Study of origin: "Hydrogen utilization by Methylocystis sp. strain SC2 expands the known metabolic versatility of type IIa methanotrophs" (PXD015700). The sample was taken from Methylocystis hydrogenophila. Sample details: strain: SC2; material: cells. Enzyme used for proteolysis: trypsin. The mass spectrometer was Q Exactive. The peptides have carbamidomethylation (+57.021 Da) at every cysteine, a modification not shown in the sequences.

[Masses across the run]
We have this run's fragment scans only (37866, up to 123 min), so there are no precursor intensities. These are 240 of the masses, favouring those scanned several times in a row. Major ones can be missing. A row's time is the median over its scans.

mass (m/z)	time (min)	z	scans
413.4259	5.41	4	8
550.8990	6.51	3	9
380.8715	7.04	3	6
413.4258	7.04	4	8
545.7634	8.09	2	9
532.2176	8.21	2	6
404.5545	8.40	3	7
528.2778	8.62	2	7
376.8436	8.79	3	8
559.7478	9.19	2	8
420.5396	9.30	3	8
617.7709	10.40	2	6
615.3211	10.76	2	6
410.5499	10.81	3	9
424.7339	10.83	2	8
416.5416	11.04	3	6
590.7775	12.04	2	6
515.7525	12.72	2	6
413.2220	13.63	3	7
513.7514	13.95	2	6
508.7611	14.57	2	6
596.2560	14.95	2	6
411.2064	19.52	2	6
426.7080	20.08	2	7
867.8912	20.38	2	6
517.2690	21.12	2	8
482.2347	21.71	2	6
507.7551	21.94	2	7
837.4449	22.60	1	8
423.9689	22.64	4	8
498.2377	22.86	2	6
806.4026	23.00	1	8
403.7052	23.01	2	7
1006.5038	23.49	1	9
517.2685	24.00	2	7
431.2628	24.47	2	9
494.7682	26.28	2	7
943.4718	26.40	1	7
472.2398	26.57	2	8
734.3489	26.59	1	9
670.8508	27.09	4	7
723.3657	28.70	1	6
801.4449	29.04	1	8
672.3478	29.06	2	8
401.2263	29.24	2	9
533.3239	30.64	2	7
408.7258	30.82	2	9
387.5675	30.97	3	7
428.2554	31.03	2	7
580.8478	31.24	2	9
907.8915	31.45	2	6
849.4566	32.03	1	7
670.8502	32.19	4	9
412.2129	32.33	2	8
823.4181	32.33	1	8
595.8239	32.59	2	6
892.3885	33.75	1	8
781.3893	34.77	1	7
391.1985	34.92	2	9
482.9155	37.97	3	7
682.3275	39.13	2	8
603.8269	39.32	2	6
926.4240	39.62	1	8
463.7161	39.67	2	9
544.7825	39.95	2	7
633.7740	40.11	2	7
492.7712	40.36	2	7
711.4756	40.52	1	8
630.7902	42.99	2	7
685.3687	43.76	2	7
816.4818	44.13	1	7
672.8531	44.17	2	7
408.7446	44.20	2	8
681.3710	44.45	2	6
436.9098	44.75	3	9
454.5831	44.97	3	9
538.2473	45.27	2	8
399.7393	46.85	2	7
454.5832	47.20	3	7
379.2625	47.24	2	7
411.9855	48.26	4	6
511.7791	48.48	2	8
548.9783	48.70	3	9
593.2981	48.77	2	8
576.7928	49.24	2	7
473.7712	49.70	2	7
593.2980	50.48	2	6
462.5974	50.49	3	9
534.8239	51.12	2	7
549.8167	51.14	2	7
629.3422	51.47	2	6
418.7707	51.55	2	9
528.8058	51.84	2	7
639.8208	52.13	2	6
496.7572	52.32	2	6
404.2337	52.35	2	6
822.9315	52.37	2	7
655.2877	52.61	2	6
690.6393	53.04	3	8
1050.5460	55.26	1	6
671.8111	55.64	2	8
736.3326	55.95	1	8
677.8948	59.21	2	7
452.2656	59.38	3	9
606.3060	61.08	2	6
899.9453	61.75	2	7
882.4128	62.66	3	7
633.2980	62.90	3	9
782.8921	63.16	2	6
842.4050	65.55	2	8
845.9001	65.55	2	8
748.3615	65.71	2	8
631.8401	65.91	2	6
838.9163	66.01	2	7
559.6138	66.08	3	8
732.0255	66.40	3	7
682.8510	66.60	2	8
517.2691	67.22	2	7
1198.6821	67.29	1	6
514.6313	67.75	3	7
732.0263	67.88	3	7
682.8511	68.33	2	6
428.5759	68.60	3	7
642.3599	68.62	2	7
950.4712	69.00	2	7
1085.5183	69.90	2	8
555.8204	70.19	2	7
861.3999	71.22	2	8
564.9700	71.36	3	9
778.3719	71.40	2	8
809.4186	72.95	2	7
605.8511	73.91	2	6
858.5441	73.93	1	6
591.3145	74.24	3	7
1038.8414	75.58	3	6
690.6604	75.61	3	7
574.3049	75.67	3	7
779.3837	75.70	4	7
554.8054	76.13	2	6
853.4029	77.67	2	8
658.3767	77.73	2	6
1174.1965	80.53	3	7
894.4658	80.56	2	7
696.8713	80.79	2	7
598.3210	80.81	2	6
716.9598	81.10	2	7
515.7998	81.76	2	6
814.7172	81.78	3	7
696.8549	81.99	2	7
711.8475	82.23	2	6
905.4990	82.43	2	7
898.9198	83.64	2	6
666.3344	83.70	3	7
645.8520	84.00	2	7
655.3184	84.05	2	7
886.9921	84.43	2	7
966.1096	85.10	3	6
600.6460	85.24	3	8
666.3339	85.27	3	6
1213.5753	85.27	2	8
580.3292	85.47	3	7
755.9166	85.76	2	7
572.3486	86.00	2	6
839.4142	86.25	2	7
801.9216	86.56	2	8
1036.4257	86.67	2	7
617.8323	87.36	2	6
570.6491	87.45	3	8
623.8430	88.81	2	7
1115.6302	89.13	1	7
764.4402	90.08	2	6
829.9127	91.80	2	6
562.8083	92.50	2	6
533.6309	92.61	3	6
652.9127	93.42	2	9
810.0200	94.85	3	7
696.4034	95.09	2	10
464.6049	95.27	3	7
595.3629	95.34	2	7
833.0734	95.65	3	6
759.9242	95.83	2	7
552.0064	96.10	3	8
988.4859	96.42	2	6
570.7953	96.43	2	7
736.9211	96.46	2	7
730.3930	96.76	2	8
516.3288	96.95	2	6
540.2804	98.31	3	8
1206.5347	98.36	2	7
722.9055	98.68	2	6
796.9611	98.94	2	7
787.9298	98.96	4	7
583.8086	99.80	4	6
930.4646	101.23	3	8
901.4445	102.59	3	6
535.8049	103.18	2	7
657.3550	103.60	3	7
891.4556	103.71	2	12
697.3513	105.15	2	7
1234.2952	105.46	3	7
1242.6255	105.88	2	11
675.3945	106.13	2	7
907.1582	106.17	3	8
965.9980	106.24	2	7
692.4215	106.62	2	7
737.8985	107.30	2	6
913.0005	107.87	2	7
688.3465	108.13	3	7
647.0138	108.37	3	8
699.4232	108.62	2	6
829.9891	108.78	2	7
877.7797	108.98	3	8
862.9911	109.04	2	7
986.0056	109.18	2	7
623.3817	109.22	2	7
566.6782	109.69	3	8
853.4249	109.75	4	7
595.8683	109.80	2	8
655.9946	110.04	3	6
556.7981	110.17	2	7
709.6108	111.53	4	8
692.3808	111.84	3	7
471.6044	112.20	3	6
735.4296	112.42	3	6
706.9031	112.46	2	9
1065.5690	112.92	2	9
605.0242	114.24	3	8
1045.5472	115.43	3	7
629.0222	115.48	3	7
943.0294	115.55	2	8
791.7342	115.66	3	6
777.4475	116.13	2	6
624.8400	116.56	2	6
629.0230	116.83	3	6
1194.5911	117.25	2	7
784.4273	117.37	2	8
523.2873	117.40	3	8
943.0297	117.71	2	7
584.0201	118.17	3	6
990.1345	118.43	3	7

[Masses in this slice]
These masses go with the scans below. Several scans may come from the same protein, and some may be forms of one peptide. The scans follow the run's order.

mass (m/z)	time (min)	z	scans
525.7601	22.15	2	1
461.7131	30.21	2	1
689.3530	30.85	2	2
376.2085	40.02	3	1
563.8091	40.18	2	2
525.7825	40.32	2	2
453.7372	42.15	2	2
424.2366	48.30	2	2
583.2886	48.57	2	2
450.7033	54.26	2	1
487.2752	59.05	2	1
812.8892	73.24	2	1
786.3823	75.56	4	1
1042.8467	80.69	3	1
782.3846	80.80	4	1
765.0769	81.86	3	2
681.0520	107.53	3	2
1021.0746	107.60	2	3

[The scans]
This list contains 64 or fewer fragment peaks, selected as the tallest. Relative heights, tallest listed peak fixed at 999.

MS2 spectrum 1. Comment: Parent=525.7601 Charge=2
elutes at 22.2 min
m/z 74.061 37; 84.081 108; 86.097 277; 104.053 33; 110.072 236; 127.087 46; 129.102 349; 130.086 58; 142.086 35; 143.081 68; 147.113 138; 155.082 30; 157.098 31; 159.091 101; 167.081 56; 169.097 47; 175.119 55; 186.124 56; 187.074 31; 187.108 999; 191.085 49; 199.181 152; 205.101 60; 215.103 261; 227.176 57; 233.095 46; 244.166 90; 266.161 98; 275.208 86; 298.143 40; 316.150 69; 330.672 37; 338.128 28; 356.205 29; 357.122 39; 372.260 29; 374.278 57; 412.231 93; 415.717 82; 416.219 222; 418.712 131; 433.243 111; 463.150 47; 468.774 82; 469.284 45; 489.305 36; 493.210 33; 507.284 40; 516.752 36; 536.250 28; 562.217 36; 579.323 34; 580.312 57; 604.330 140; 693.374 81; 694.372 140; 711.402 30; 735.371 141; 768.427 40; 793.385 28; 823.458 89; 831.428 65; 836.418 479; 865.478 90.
Labelled peaks:
187.108  a2+
836.418  y7+
129.102  y1-H2O+
215.103  b2+
735.371  y6+
604.330  y5+
147.113  y1+
418.712  y7++
84.081  K-NH3 immonium
275.208  y2+
316.150  b3+
205.101  int(TM-CO)
130.086  y1-NH3+
374.278  y3+
463.150  int(TMDD)
233.095  int(TM)
298.143  b3-H2O+
74.061  T immonium
516.752  parent-H2O++
489.305  y4+
562.217  b5+
104.053  M immonium
Match: DVTMDDVKK
Certainty: 99%
Source protein: Cytochrome-c peroxidase (EHO51_08625, A0A3G8M7K4, Methylocystis rosea)

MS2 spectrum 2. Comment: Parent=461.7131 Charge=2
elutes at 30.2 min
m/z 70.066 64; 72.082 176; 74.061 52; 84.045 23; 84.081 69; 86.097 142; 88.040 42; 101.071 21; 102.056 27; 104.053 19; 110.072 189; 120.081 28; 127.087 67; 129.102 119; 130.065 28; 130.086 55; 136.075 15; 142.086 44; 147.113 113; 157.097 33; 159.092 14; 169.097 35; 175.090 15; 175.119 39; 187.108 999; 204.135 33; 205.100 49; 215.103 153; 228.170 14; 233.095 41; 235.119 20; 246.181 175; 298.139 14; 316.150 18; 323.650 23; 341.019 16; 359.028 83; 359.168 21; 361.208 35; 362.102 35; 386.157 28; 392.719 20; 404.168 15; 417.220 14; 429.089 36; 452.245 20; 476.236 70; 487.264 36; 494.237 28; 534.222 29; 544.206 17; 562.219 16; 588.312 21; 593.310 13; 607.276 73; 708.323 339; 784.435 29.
Against scan 1, the neutral mass is about 128.09 Da lighter. The peaks in common include that scan's b2+, b3+, b5+ and y1+. Moved by the same mass: scan 1's y3+ to 246.181 (y2+ here), y4+ to 361.208 (y3+ here), y5+ to 476.236 (y4+ here), y6+ to 607.276 (y5+ here), y7+ to 708.323 (y6+ here).
Labelled peaks:
187.108  a2+
708.323  y6+
72.082  V immonium
246.181  y2+
215.103  b2+
129.102  y1-H2O+
147.113  y1+
607.276  y5+
476.236  y4+
84.081  K-NH3 immonium
130.086  y1-NH3+
74.061  T immonium
205.100  int(TM-CO)
88.040  a1+
233.095  int(TM)
362.102  int(MDD)
361.208  y3+
534.222  a5+
104.053  M immonium
316.150  b3+
544.206  b5-H2O+
562.219  b5+
298.139  b3-H2O+
228.170  y2-H2O+
Match: DVTMDDVK
Certainty: 99%
Source protein: Cytochrome-c peroxidase (EHO51_08625, A0A3G8M7K4, Methylocystis rosea)

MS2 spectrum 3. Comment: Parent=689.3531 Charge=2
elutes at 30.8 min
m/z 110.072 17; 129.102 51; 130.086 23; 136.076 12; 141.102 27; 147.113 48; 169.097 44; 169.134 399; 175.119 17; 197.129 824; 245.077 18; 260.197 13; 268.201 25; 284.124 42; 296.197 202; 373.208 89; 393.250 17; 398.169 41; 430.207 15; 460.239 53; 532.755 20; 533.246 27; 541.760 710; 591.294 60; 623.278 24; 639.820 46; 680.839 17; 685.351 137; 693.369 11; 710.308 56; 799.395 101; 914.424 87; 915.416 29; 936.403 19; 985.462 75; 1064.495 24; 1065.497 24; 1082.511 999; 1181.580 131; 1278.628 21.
Labelled peaks:
1082.511  y10+
197.129  b2+
541.760  y10++
169.134  a2+
296.197  b3+
685.351  y6+
1181.580  y11+
799.395  y7+
373.208  y3+
914.424  y8+
985.462  y9+
591.294  y11++
460.239  y4+
129.102  y1-H2O+
147.113  y1+
639.820  y12++
169.097  int(PA)
284.124  int(PAD)
398.169  int(PADN)
533.246  y10-NH3++
141.102  int(PA-CO)
268.201  a3+
1065.497  y10-H2O+ isotope
623.278  int(PADNPQ)
1064.495  y10-H2O+
130.086  y1-NH3+
1278.628  y12+
532.755  y10-H2O++
393.250  b4+
680.839  parent-NH3++
Match: VPVPADNPQSPEK
Certainty: 99%
Source protein: a variant or close relative of Cytochrome-c peroxidase (EHO51_08625, A0A3G8M7K4, Methylocystis rosea)

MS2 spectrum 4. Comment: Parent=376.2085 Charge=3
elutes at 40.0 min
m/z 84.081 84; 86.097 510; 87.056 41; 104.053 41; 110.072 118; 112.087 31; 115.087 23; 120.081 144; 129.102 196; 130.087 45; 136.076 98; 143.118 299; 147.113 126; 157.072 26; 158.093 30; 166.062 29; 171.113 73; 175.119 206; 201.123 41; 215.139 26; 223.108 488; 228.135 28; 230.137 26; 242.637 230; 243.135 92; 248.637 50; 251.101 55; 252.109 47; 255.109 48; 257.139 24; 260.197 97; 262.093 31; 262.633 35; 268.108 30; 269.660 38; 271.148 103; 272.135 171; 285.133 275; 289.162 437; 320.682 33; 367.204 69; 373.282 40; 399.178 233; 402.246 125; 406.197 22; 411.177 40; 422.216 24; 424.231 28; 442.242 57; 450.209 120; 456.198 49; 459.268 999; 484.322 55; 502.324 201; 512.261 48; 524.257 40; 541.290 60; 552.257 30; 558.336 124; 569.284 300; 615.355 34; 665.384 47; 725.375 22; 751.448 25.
Labelled peaks:
459.268  y4+
86.097  L/I immonium
289.162  y2+
569.284  b5+
143.118  int(IG-CO)
285.133  b2+
399.178  b3+
175.119  y1+
272.135  y2-NH3+
120.081  F immonium
402.246  y3+
558.336  y5+
110.072  H immonium
171.113  int(IG)
541.290  a5+
442.242  y4-NH3+
512.261  b4+
252.109  int(HN)
87.056  N immonium
615.355  y6+
112.087  R-NH3 immonium
158.093  y1-NH3+
552.257  b5-NH3+
228.135  int(NI)
230.137  y4++
257.139  a2+
422.216  int(HNIG)
725.375  b7+
Match: FHNIGVGINR
Certainty: 99%
Source protein: Cytochrome-c peroxidase (EHO51_08625, A0A3G8M7K4, Methylocystis rosea)

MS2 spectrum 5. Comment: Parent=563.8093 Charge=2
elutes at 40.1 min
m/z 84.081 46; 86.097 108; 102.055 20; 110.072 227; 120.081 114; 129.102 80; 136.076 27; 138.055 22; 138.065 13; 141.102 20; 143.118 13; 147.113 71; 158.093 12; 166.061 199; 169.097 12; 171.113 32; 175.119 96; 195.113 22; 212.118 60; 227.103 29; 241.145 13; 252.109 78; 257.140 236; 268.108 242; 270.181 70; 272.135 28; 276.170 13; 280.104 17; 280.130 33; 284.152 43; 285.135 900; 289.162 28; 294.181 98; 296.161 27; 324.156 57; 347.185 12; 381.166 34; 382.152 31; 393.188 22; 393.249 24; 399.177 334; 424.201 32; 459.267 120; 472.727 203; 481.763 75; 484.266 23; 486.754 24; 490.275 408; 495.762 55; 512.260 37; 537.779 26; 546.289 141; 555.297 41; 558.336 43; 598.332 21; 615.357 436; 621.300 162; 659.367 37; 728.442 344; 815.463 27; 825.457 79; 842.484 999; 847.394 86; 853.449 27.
The same neutral mass as scan 4, at another charge and at about the same time. The peaks in common include scan 4's b2+, b3+, b4+, y1+, y2+, y4+, y5+ and y6+.
Labelled peaks:
842.484  y8+
285.135  b2+
615.357  y6+
490.275  y9++
728.442  y7+
399.177  b3+
257.140  a2+
110.072  H immonium
459.267  y4+
120.081  F immonium
86.097  L/I immonium
175.119  y1+
825.457  y8-NH3+
252.109  int(HN)
481.763  y9-NH3++
270.181  int(IGV)
558.336  y5+
555.297  parent-NH3++
512.260  b4+
381.166  b3-H2O+
171.113  int(IG)
382.152  b3-NH3+
272.135  y2-NH3+
289.162  y2+
484.266  a4+
598.332  y6-NH3+
143.118  int(IG-CO)
158.093  y1-NH3+
Match: FHNIGVGINR
Certainty: 99%
Source protein: Cytochrome-c peroxidase (EHO51_08625, A0A3G8M7K4, Methylocystis rosea)

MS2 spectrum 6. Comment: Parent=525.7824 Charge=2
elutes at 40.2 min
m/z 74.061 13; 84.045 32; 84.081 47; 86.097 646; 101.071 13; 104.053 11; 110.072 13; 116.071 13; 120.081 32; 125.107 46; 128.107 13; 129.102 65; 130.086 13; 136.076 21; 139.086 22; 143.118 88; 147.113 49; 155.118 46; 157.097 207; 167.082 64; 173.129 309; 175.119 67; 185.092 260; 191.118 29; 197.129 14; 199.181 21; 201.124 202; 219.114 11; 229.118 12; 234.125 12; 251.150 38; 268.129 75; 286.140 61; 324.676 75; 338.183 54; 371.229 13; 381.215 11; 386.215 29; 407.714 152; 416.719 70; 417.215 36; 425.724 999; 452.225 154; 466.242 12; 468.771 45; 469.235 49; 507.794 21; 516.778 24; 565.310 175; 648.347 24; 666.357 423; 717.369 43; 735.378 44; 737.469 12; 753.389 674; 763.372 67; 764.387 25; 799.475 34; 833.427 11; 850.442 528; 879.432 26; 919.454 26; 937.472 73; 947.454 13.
Labelled peaks:
425.724  y7++
753.389  y6+
86.097  L/I immonium
850.442  y7+
666.357  y5+
173.129  a2+
185.092  int(SP)
157.097  int(SP-CO)
201.124  b2+
565.310  y4+
452.225  y3+
324.676  y5-H2O++
268.129  int(PST-H2O)
937.472  y8+
416.719  y7-H2O++
175.119  y1+
167.082  int(SP-H2O)
286.140  int(PST)
338.183  y2+
735.378  y6-H2O+
417.215  y7-NH3++
919.454  y8-H2O+
516.778  parent-H2O++
648.347  y5-H2O+
136.076  Y immonium
74.061  T immonium
Match: LSPSTINYR
Certainty: 99%
Source protein: S-methyl-5'-thioadenosine phosphorylase (mtnP, A0A3G8M640, Methylocystis rosea)

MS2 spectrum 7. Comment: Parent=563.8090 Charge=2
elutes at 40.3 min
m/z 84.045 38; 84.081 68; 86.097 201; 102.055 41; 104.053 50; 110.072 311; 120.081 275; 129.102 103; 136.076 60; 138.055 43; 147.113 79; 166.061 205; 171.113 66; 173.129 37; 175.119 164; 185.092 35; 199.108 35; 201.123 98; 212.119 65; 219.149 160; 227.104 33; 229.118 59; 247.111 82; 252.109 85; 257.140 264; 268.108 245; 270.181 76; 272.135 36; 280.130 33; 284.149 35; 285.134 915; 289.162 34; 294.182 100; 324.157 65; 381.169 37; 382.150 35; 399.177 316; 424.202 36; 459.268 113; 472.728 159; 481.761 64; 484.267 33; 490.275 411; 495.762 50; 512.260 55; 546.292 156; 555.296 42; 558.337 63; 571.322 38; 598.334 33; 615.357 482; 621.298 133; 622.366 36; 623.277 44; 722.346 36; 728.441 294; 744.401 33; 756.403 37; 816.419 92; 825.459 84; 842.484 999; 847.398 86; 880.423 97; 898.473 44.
Same neutral mass as scan 4, at another charge and at about the same time. The peaks in common include scan 4's b2+, b3+, b4+, y1+, y2+, y4+, y5+ and y6+.
Labelled peaks:
842.484  y8+
285.134  b2+
615.357  y6+
490.275  y9++
399.177  b3+
110.072  H immonium
728.441  y7+
120.081  F immonium
257.140  a2+
86.097  L/I immonium
175.119  y1+
459.268  y4+
252.109  int(HN)
825.459  y8-NH3+
270.181  int(IGV)
171.113  int(IG)
481.761  y9-NH3++
558.337  y5+
512.260  b4+
555.296  parent-NH3++
381.169  b3-H2O+
272.135  y2-NH3+
382.150  b3-NH3+
289.162  y2+
598.334  y6-NH3+
484.267  a4+
Match: FHNIGVGINR
Certainty: 99%
Source protein: Cytochrome-c peroxidase (EHO51_08625, A0A3G8M7K4, Methylocystis rosea)

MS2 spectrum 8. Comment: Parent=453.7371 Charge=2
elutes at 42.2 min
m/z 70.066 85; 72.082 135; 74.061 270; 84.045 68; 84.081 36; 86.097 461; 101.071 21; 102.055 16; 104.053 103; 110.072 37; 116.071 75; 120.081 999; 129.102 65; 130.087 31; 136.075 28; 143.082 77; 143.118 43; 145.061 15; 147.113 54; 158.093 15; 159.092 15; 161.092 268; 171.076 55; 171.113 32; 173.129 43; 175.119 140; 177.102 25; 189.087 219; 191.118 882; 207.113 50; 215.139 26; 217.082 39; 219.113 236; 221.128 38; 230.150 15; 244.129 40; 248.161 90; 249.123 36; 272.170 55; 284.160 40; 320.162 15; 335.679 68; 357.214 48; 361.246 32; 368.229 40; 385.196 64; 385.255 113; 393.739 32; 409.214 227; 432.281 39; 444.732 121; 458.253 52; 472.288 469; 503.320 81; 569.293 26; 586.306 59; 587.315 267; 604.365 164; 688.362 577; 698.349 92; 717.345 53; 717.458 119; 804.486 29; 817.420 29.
Labelled peaks:
120.081  F immonium
191.118  a2+
688.362  y6+
472.288  y4+
86.097  L/I immonium
74.061  T immonium
587.315  y5+
219.113  b2+
409.214  y7-H2O++
175.119  y1+
444.732  parent-H2O++
385.255  y3+
70.066  P immonium
335.679  y6-H2O++
368.229  y3-NH3+
217.082  int(TD)
221.128  int(FT-CO)
249.123  int(FT)
817.420  y7-H2O+
320.162  b3+
158.093  y1-NH3+
Match: AFTDSPLR
Certainty: 98%
Source protein: Cytochrome-c peroxidase (EHO51_08625, A0A3G8M7K4, Methylocystis rosea)
Probable second peptide in the scan: TSLTAAITK (2+, m/z 453.27): y1+ 147.113, b2+ 189.087, y2+ 248.161, y3+ 361.246, y4+ 432.281, y5+ 503.320, y6+ 604.365, y8+ 804.486

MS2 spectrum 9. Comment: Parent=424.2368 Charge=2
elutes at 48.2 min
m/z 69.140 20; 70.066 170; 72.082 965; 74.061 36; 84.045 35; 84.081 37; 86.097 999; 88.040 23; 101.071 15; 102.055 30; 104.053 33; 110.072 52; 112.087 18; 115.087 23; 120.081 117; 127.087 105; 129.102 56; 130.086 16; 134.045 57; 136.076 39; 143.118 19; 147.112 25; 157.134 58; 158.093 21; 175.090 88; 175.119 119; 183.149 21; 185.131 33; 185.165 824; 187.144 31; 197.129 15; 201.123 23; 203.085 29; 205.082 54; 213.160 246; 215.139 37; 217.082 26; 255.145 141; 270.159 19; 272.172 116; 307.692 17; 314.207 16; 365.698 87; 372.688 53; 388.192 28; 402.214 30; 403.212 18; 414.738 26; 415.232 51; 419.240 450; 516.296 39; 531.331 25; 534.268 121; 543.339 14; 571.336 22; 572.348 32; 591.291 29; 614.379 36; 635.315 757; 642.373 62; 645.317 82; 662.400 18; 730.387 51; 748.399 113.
Labelled peaks:
86.097  L/I immonium
72.082  V immonium
185.165  a2+
635.315  y5+
419.240  y3+
213.160  b2+
70.066  P immonium
255.145  y2-NH3+
534.268  y4+
175.119  y1+
120.081  F immonium
272.172  y2+
748.399  y6+
365.698  y6-H2O++
730.387  y6-H2O+
415.232  parent-H2O++
215.139  int(LT)
74.061  T immonium
187.144  int(LT-CO)
402.214  y3-NH3+
217.082  int(TD)
88.040  D immonium
158.093  y1-NH3+
112.087  R-NH3 immonium
314.207  b3+
197.129  int(LT-H2O)
Match: VLTDFPR
Certainty: 99%
Source protein: S-methyl-5'-thioadenosine phosphorylase (mtnP, A0A3G8M640, Methylocystis rosea)

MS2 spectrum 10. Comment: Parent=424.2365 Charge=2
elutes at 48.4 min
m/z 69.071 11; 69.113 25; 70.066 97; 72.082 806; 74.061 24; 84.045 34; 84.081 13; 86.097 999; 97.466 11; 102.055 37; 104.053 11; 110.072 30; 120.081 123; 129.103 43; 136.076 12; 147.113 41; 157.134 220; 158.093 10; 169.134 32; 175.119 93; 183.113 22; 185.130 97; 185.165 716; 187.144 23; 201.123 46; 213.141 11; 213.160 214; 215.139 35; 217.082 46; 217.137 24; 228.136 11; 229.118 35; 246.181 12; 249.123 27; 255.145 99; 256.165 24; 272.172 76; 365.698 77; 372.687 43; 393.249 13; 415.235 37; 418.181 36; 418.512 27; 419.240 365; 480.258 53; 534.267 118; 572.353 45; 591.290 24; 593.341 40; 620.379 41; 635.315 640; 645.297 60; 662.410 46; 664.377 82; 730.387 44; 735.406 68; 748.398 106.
Same precursor as scan 9 and at about the same time. The peaks in common include scan 9's b2+, y1+, y2+, y3+, y4+, y5+ and y6+.
Labelled peaks:
86.097  L/I immonium
72.082  V immonium
185.165  a2+
635.315  y5+
419.240  y3+
213.160  b2+
120.081  F immonium
534.267  y4+
748.398  y6+
255.145  y2-NH3+
70.066  P immonium
175.119  y1+
365.698  y6-H2O++
272.172  y2+
217.082  int(TD)
730.387  y6-H2O+
415.235  parent-H2O++
215.139  int(LT)
74.061  T immonium
187.144  int(LT-CO)
158.093  y1-NH3+
Match: VLTDFPR
Certainty: 99%
Source protein: S-methyl-5'-thioadenosine phosphorylase (mtnP, A0A3G8M640, Methylocystis rosea)

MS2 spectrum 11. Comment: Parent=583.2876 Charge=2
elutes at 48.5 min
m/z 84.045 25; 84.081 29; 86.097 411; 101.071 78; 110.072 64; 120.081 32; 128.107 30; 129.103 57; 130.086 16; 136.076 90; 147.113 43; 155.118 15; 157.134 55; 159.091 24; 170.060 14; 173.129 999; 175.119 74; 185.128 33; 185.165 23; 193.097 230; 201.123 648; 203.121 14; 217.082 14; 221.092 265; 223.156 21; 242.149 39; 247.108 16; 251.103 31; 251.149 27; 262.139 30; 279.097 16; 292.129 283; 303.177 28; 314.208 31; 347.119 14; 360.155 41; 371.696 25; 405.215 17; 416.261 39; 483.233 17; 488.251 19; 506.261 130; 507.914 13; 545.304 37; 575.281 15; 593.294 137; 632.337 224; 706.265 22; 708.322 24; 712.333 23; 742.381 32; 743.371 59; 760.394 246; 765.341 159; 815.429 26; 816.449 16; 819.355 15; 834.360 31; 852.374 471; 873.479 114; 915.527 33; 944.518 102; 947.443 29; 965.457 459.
Labelled peaks:
173.129  a2+
201.123  b2+
852.374  y8+
965.457  y9+
86.097  L/I immonium
765.341  y7+
593.294  y5+
506.261  y4+
129.103  y1-H2O+
147.113  y1+
360.155  int(PFD)
120.081  F immonium
314.208  b3+
834.360  y8-H2O+
262.139  y2+
947.443  y9-H2O+
84.081  K-NH3 immonium
708.322  y6+
488.251  y4-H2O+
483.233  y9++
130.086  y1-NH3+
575.281  y5-H2O+
347.119  int(SGDS)
Match: TVISGDSPFDK
Certainty: 99%
Source protein: Cytochrome-c peroxidase (EHO51_08625, A0A3G8M7K4, Methylocystis rosea)
Probable second peptide in the scan: GYALQSELQR (2+, m/z 582.80): y1+ 175.119, b2+ 221.092, b3+ 292.129, y2+ 303.177, b4+ 405.215, y3+ 416.261, y4+ 545.304, y5+ 632.337, y6+ 760.394, y7+ 873.479, y8+ 944.518

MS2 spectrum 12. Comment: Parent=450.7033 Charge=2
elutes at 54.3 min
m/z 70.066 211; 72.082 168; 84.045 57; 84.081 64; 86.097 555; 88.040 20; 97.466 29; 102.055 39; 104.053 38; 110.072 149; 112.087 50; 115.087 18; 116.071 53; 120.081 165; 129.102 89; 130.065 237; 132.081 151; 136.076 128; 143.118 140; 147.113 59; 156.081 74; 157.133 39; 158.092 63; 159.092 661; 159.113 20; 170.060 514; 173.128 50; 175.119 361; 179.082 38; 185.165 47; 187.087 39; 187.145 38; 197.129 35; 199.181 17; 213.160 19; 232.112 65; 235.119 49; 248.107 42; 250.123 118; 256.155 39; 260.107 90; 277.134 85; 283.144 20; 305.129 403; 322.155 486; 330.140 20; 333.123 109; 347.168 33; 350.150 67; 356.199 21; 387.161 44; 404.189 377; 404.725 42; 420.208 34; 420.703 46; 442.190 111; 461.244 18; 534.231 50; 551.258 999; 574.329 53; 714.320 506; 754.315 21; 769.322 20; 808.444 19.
Labelled peaks:
551.258  y5+
159.092  W immonium
714.320  y6+
322.155  a2+
404.189  y4+
175.119  y1+
120.081  F immonium
136.076  Y immonium
442.190  parent-NH3++
350.150  b2+
158.092  y1-NH3+
112.087  R-NH3 immonium
534.231  y5-NH3+
387.161  y4-NH3+
347.168  y3+
330.140  y3-NH3+
88.040  D immonium
Match: WYFGGDR
Certainty: 99%
Source protein: Cytochrome-c peroxidase (EHO51_08625, A0A3G8M7K4, Methylocystis rosea)

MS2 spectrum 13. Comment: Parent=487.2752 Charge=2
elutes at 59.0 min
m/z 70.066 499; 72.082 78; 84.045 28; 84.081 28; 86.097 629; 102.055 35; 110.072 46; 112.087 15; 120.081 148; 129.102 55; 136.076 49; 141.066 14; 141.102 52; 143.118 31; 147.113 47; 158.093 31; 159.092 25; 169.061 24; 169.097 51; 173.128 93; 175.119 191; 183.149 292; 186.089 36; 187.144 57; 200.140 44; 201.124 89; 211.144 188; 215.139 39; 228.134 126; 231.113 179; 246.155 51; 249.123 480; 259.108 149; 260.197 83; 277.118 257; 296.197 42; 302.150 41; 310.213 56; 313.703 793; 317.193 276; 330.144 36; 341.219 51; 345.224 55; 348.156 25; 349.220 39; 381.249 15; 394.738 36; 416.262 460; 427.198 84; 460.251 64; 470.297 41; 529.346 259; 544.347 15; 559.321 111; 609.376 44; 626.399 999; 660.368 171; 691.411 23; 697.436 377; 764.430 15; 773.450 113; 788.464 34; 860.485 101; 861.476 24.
Labelled peaks:
626.399  y6+
313.703  y6++
86.097  L/I immonium
70.066  P immonium
249.123  a2+
416.262  y4+
697.436  y7+
183.149  int(PL-CO)
317.193  y3+
529.346  y5+
277.118  b2+
175.119  y1+
211.144  int(PL)
259.108  b2-H2O+
120.081  F immonium
427.198  b4-H2O+
72.082  V immonium
310.213  int(PLV)
141.102  int(AP-CO)
246.155  y2+
169.097  int(AP)
609.376  y6-NH3+
349.220  y7++
330.144  b3-H2O+
102.055  a1+
158.093  y1-NH3+
84.045  E-H2O immonium
348.156  b3+
381.249  int(APLV)
112.087  R-NH3 immonium
Match: EFAPLVAAR
Certainty: 99%
Source protein: RNA pyrophosphohydrolase (rppH, A0A3G8M5M8, Methylocystis rosea)
Probable second peptide in the scan: LSLTVDAVR (2+, m/z 487.29): b2+ 201.124, y3+ 345.224, y4+ 460.251, y5+ 559.321, y6+ 660.368, y7+ 773.450, y8+ 860.485

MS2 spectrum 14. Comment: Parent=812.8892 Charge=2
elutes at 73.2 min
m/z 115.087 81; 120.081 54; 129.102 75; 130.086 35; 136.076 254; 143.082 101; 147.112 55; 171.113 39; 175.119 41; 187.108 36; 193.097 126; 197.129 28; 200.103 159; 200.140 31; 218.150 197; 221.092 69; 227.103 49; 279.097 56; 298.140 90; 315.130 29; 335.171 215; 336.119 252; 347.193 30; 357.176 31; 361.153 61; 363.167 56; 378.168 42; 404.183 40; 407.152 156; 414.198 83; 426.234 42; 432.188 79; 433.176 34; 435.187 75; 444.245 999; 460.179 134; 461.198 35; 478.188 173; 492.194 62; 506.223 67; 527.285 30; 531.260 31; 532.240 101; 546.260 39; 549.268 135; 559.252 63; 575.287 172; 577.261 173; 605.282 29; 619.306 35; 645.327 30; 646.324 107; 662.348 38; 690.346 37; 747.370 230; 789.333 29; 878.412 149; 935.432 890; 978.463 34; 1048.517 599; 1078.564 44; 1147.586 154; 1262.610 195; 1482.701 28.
Labelled peaks:
444.245  y4+
935.432  y9+
1048.517  y10+
136.076  Y immonium
336.119  int(GYD)
747.370  b8+
335.171  a4+
218.150  y2+
1262.610  y12+
577.261  b6+
575.287  y5+
200.103  b3+
1147.586  y11+
878.412  b9+
549.268  a6+
460.179  b5-H2O+
193.097  int(GY-CO)
646.324  y6+
143.082  b2+
298.140  int(PEA)
115.087  a2+
435.187  int(GYDV)
129.102  y1-H2O+
221.092  int(GY)
559.252  b6-H2O+
361.153  int(GMTA)
363.167  b4+
279.097  int(YD)
147.112  y1+
227.103  int(PE)
378.168  int(YDV)
426.234  y4-H2O+
171.113  int(IG)
662.348  a7+
690.346  b7+
130.086  y1-NH3+
200.140  y2-H2O+
347.193  y3+
1482.701  y14+
Match: AAGYDVIGMTAMPEAK
Certainty: 99%
Source protein: S-methyl-5'-thioadenosine phosphorylase (mtnP, A0A3G8M640, Methylocystis rosea)

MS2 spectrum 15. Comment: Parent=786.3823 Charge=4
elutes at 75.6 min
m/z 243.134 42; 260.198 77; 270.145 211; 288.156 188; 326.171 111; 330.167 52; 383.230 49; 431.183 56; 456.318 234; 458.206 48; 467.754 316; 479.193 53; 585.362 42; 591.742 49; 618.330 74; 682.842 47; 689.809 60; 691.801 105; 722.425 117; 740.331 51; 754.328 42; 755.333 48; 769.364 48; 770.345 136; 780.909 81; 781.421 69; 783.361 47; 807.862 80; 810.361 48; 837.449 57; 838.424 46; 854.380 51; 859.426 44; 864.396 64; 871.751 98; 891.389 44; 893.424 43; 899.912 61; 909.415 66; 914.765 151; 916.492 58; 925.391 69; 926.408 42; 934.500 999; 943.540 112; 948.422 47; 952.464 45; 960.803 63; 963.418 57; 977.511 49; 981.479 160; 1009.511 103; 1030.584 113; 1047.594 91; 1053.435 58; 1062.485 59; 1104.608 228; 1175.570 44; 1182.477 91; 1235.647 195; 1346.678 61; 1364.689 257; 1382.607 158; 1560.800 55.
Labelled peaks:
934.500  y8+
467.754  y8++
1364.689  y12+
456.318  y4+
1104.608  y10+
270.145  b3-H2O+
1235.647  y11+
288.156  b3+
981.479  y26+++
914.765  y24+++
722.425  y6+
326.171  int(PVE)
1009.511  y18++
871.751  y23+++
1047.594  y9+
780.909  y14++
260.198  y2+
618.330  y11++
1346.678  y12-H2O+
916.492  y8-H2O+
837.449  y7+
1560.800  y14+
479.193  int(PDHE)
330.167  int(SLE)
383.230  b4-H2O+
977.511  y18-CH4SO++
458.206  int(PM[+15.9949]VN)
682.842  y12++
952.464  y25+++
243.134  int(LE)
585.362  y5+
Match: SISLEDQSQHPM[+15.9949]VNPVEMGLPDHEPVLK
Certainty: 99%
Source protein: Cytochrome-c peroxidase (EHO51_08625, A0A3G8M7K4, Methylocystis rosea)

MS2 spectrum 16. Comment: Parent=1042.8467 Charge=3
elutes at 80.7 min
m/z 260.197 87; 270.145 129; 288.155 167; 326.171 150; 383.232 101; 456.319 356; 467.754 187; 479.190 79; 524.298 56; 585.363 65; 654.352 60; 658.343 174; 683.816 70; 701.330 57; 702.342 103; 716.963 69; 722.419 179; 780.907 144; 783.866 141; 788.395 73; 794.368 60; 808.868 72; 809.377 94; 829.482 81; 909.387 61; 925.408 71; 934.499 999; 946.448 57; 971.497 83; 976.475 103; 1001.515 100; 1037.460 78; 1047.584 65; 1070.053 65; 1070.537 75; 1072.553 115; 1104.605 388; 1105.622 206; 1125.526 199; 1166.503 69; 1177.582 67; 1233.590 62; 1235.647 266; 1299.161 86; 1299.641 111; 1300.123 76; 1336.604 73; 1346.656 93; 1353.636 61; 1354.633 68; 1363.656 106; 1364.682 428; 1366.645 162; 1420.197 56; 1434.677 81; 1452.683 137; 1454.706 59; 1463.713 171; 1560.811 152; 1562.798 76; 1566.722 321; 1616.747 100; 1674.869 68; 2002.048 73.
Compared with scan 15, the neutral mass is about 15.98 Da lighter. Recurring here: scan 15's y8+, y8++, y9+, y10+, y11+, y12+, y14+ and y14++. Moved by the same mass, divided by the ion's charge: scan 15's y18++ to 1001.515.
Labelled peaks:
934.499  y8+
1364.682  y12+
1104.605  y10+
456.319  y4+
1566.722  b14+
1235.647  y11+
1125.526  b10+
467.754  y8++
722.419  y6+
1463.713  y26++
288.155  b3+
1560.811  y14+
326.171  int(PVE)
780.907  y14++
783.866  b14++
1452.683  b13+
270.145  b3-H2O+
1363.656  y24++
383.232  b4-H2O+
1001.515  y18++
260.197  y2+
1434.677  b13-H2O+
479.190  int(PDHE)
1336.604  b12-NH3+
1674.869  y15+
1354.633  y24-H2O++
1177.582  y21++
1070.053  y19++
1047.584  y9+
585.363  y5+
1454.706  y26-H2O++
946.448  b17++
1420.197  y25++
524.298  y9++
Match: SISLEDQSQHPMVNPVEMGLPDHEPVLK
Certainty: 99%
Source protein: Cytochrome-c peroxidase (EHO51_08625, A0A3G8M7K4, Methylocystis rosea)

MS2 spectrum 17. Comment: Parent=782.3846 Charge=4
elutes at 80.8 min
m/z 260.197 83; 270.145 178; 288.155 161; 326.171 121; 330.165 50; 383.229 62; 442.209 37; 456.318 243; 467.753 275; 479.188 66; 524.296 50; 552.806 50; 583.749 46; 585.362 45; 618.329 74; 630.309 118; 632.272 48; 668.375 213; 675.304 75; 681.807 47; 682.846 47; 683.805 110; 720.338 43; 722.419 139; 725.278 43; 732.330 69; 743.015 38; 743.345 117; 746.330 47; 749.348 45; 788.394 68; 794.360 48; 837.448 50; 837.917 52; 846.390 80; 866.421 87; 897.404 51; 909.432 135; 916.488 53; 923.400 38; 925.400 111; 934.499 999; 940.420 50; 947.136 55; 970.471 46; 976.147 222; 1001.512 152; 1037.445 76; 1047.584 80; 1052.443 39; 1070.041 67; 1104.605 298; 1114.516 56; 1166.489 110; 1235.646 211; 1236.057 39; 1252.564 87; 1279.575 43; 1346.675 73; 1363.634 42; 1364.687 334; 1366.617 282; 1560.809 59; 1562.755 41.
Same neutral mass as scan 16, at another charge and at about the same time. The peaks in common include that scan's y9+, y9++, y10+, y11+, y12+, y14+, y18++ and y19++.
Labelled peaks:
934.499  y8+
1364.687  y12+
1104.605  y10+
467.753  y8++
456.318  y4+
976.147  y26+++
1235.646  y11+
270.145  b3-H2O+
288.155  b3+
1001.512  y18++
722.419  y6+
909.432  y24+++
326.171  int(PVE)
866.421  y23+++
260.197  y2+
1047.584  y9+
618.329  y11++
1346.675  y12-H2O+
1070.041  y19++
479.188  int(PDHE)
383.229  b4-H2O+
1560.809  y14+
947.136  y25+++
916.488  y8-H2O+
524.296  y9++
552.806  y10++
330.165  int(SLE)
837.448  y7+
682.846  y12++
585.362  y5+
442.209  int(PMVN)
Match: SISLEDQSQHPMVNPVEMGLPDHEPVLK
Certainty: 99%
Source protein: Cytochrome-c peroxidase (EHO51_08625, A0A3G8M7K4, Methylocystis rosea)

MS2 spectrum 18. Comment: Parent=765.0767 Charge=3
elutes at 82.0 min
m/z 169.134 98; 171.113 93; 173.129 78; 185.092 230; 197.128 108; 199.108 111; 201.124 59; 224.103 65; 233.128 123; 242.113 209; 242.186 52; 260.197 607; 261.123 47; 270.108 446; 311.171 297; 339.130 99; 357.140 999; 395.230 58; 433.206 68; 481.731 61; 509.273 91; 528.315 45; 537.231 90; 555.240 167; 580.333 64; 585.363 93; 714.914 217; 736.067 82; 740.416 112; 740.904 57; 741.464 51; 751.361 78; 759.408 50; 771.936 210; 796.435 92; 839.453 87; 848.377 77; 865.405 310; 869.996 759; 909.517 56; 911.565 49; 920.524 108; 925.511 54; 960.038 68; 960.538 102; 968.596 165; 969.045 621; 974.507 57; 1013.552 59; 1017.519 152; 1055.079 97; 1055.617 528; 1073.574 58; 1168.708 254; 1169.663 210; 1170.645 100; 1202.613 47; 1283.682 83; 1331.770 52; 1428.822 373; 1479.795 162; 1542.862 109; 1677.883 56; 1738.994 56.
Labelled peaks:
357.140  b4+
869.996  y16++
969.045  y18++
260.197  y2+
1055.617  y10+
270.108  int(PGD)
1428.822  y13+
865.405  b9+
311.171  int(PVN)
1168.708  y11+
185.092  b2+
714.914  y13++
771.936  y14++
242.113  b3+
555.240  b6+
968.596  y9+
1017.519  b20++
233.128  int(PY-CO)
199.108  int(PT)
1542.862  y14+
197.128  int(PV)
920.524  y17++
960.538  y18-NH3++
339.130  b4-H2O+
169.134  int(PV-CO)
1055.079  y20++
171.113  int(GI)
585.363  y5+
509.273  int(PTPVN)
537.231  b6-H2O+
736.067  y21+++
751.361  b8+
173.129  int(LS-CO)
848.377  b9-NH3+
960.038  y18-H2O++
224.103  b3-H2O+
201.124  int(LS)
395.230  int(PTPV)
1738.994  y16+
242.186  y2-H2O+
1331.770  y12+
741.464  y6+
759.408  parent-NH3+++
911.565  y8+
261.123  int(PY)
528.315  y10++
Match: SPGDPTPVNPYLSGGIRPLDLK
Certainty: 95%
Source protein: Cytochrome-c peroxidase (EHO51_08625, A0A3G8M7K4, Methylocystis rosea)

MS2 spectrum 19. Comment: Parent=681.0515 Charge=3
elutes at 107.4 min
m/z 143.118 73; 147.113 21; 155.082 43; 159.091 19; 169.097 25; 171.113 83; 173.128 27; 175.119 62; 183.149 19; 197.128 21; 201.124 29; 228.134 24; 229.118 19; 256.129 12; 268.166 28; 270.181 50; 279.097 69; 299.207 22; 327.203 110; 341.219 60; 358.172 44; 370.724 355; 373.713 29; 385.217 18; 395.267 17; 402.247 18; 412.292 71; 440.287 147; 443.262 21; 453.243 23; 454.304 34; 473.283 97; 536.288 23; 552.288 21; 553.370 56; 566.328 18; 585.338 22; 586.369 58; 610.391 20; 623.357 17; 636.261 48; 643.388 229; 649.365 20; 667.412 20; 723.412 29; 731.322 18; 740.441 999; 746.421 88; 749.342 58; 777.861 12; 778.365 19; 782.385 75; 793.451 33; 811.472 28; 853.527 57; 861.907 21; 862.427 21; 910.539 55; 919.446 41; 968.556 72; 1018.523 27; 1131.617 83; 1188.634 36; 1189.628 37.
Labelled peaks:
740.441  y7+
370.724  y7++
643.388  y6+
440.287  b5+
327.203  b4+
473.283  y4+
171.113  b2+
1131.617  y10+
143.118  a2+
968.556  y9+
412.292  a5+
279.097  int(YD)
175.119  y1+
341.219  int(GIIG)
586.369  y5+
853.527  y8+
553.370  b6+
910.539  b11+
270.181  b3+
155.082  int(PG)
1189.628  b13+ isotope
1188.634  b13+
793.451  b10-H2O+
201.124  int(DL-CO)
723.412  y7-NH3+
268.166  int(LPG)
811.472  b10+
228.134  int(NI)
453.243  int(PGLAN)
299.207  a4+
667.412  b8+
610.391  b7+
229.118  int(DL)
402.247  y3+
385.217  y3-NH3+
566.328  int(PGLANI)
Match: AVVGIIGGSGVYDLPGLANIR
Certainty: 99%
Source protein: S-methyl-5'-thioadenosine phosphorylase (mtnP, A0A3G8M640, Methylocystis rosea)

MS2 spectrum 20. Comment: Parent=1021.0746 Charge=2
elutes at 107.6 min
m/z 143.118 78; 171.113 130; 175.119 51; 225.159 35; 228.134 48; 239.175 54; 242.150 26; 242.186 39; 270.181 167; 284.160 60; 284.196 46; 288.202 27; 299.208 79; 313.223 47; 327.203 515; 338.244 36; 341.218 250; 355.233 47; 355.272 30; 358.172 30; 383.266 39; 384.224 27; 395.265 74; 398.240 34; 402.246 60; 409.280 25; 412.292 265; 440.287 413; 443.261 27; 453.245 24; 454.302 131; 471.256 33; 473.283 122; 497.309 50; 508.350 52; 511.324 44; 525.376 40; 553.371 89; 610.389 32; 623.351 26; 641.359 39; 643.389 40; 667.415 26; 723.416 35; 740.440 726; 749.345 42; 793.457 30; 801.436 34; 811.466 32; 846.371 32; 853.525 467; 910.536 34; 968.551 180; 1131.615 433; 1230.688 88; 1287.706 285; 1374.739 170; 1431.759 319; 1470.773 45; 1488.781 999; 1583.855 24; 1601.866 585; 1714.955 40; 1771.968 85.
Same neutral mass as scan 19, in a different charge state and at about the same time. Recurring here: that scan's y1+, y3+, y4+, y6+, y7+, y8+, y9+ and y10+.
Labelled peaks:
1488.781  y15+
740.440  y7+
1601.866  y16+
327.203  b4+
853.525  y8+
1131.615  y10+
440.287  b5+
1431.759  y14+
1287.706  y12+
412.292  a5+
341.218  int(GIIG)
968.551  y9+
1374.739  y13+
270.181  b3+
171.113  b2+
473.283  y4+
553.371  b6+
1230.688  y11+
1771.968  y18+
299.208  a4+
143.118  a2+
402.246  y3+
175.119  y1+
228.134  int(NI)
284.196  int(GII)
1470.773  y15-H2O+
525.376  a6+
643.389  y6+
1714.955  y17+
242.186  a3+
383.266  int(VGII)
723.416  y7-NH3+
801.436  y16++
910.536  b11+
811.466  b10+
610.389  b7+
793.457  b10-H2O+
288.202  y2+
242.150  int(GLA)
667.415  b8+
1583.855  y16-H2O+
453.245  int(PGLAN)
Match: AVVGIIGGSGVYDLPGLANIR
Certainty: 99%
Source protein: S-methyl-5'-thioadenosine phosphorylase (mtnP, A0A3G8M640, Methylocystis rosea)

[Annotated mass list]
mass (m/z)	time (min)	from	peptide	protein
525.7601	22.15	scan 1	DVTMDDVKK	Cytochrome-c peroxidase (A0A3G8M7K4)
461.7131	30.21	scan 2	DVTMDDVK	Cytochrome-c peroxidase (A0A3G8M7K4)
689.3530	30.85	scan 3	VPVPADNPQSPEK	a variant or close relative of Cytochrome-c peroxidase (A0A3G8M7K4)
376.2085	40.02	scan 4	FHNIGVGINR	Cytochrome-c peroxidase (A0A3G8M7K4)
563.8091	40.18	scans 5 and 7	FHNIGVGINR	Cytochrome-c peroxidase (A0A3G8M7K4)
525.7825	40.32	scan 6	LSPSTINYR	mtnP
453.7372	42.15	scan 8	AFTDSPLR	Cytochrome-c peroxidase (A0A3G8M7K4)
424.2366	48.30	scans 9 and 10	VLTDFPR	mtnP
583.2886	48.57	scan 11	TVISGDSPFDK	Cytochrome-c peroxidase (A0A3G8M7K4)
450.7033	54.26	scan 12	WYFGGDR	Cytochrome-c peroxidase (A0A3G8M7K4)
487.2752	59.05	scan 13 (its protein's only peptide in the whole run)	EFAPLVAAR	rppH (rests on one peptide)
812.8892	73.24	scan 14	AAGYDVIGMTAMPEAK	mtnP
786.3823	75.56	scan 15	SISLEDQSQHPM[+15.9949]VNPVEMGLPDHEPVLK	Cytochrome-c peroxidase (A0A3G8M7K4)
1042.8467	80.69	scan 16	SISLEDQSQHPMVNPVEMGLPDHEPVLK	Cytochrome-c peroxidase (A0A3G8M7K4)
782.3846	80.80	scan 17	SISLEDQSQHPMVNPVEMGLPDHEPVLK	Cytochrome-c peroxidase (A0A3G8M7K4)
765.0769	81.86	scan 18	SPGDPTPVNPYLSGGIRPLDLK	Cytochrome-c peroxidase (A0A3G8M7K4)
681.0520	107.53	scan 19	AVVGIIGGSGVYDLPGLANIR	mtnP
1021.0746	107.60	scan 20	AVVGIIGGSGVYDLPGLANIR	mtnP

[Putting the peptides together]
- Scans 1, 2, 3, 4, 5, 7, 8, 11, 12, 15, 16, 17 and 18: 9 peptides of Cytochrome-c peroxidase (EHO51_08625, A0A3G8M7K4, Methylocystis rosea) or of its close relatives.
- Scans 6, 9, 10, 14, 19 and 20: 4 peptides of S-methyl-5'-thioadenosine phosphorylase (mtnP, A0A3G8M640, Methylocystis rosea). These scans cover residues 4-24, 61-69, 177-192 and 243-249 of its 294 residues.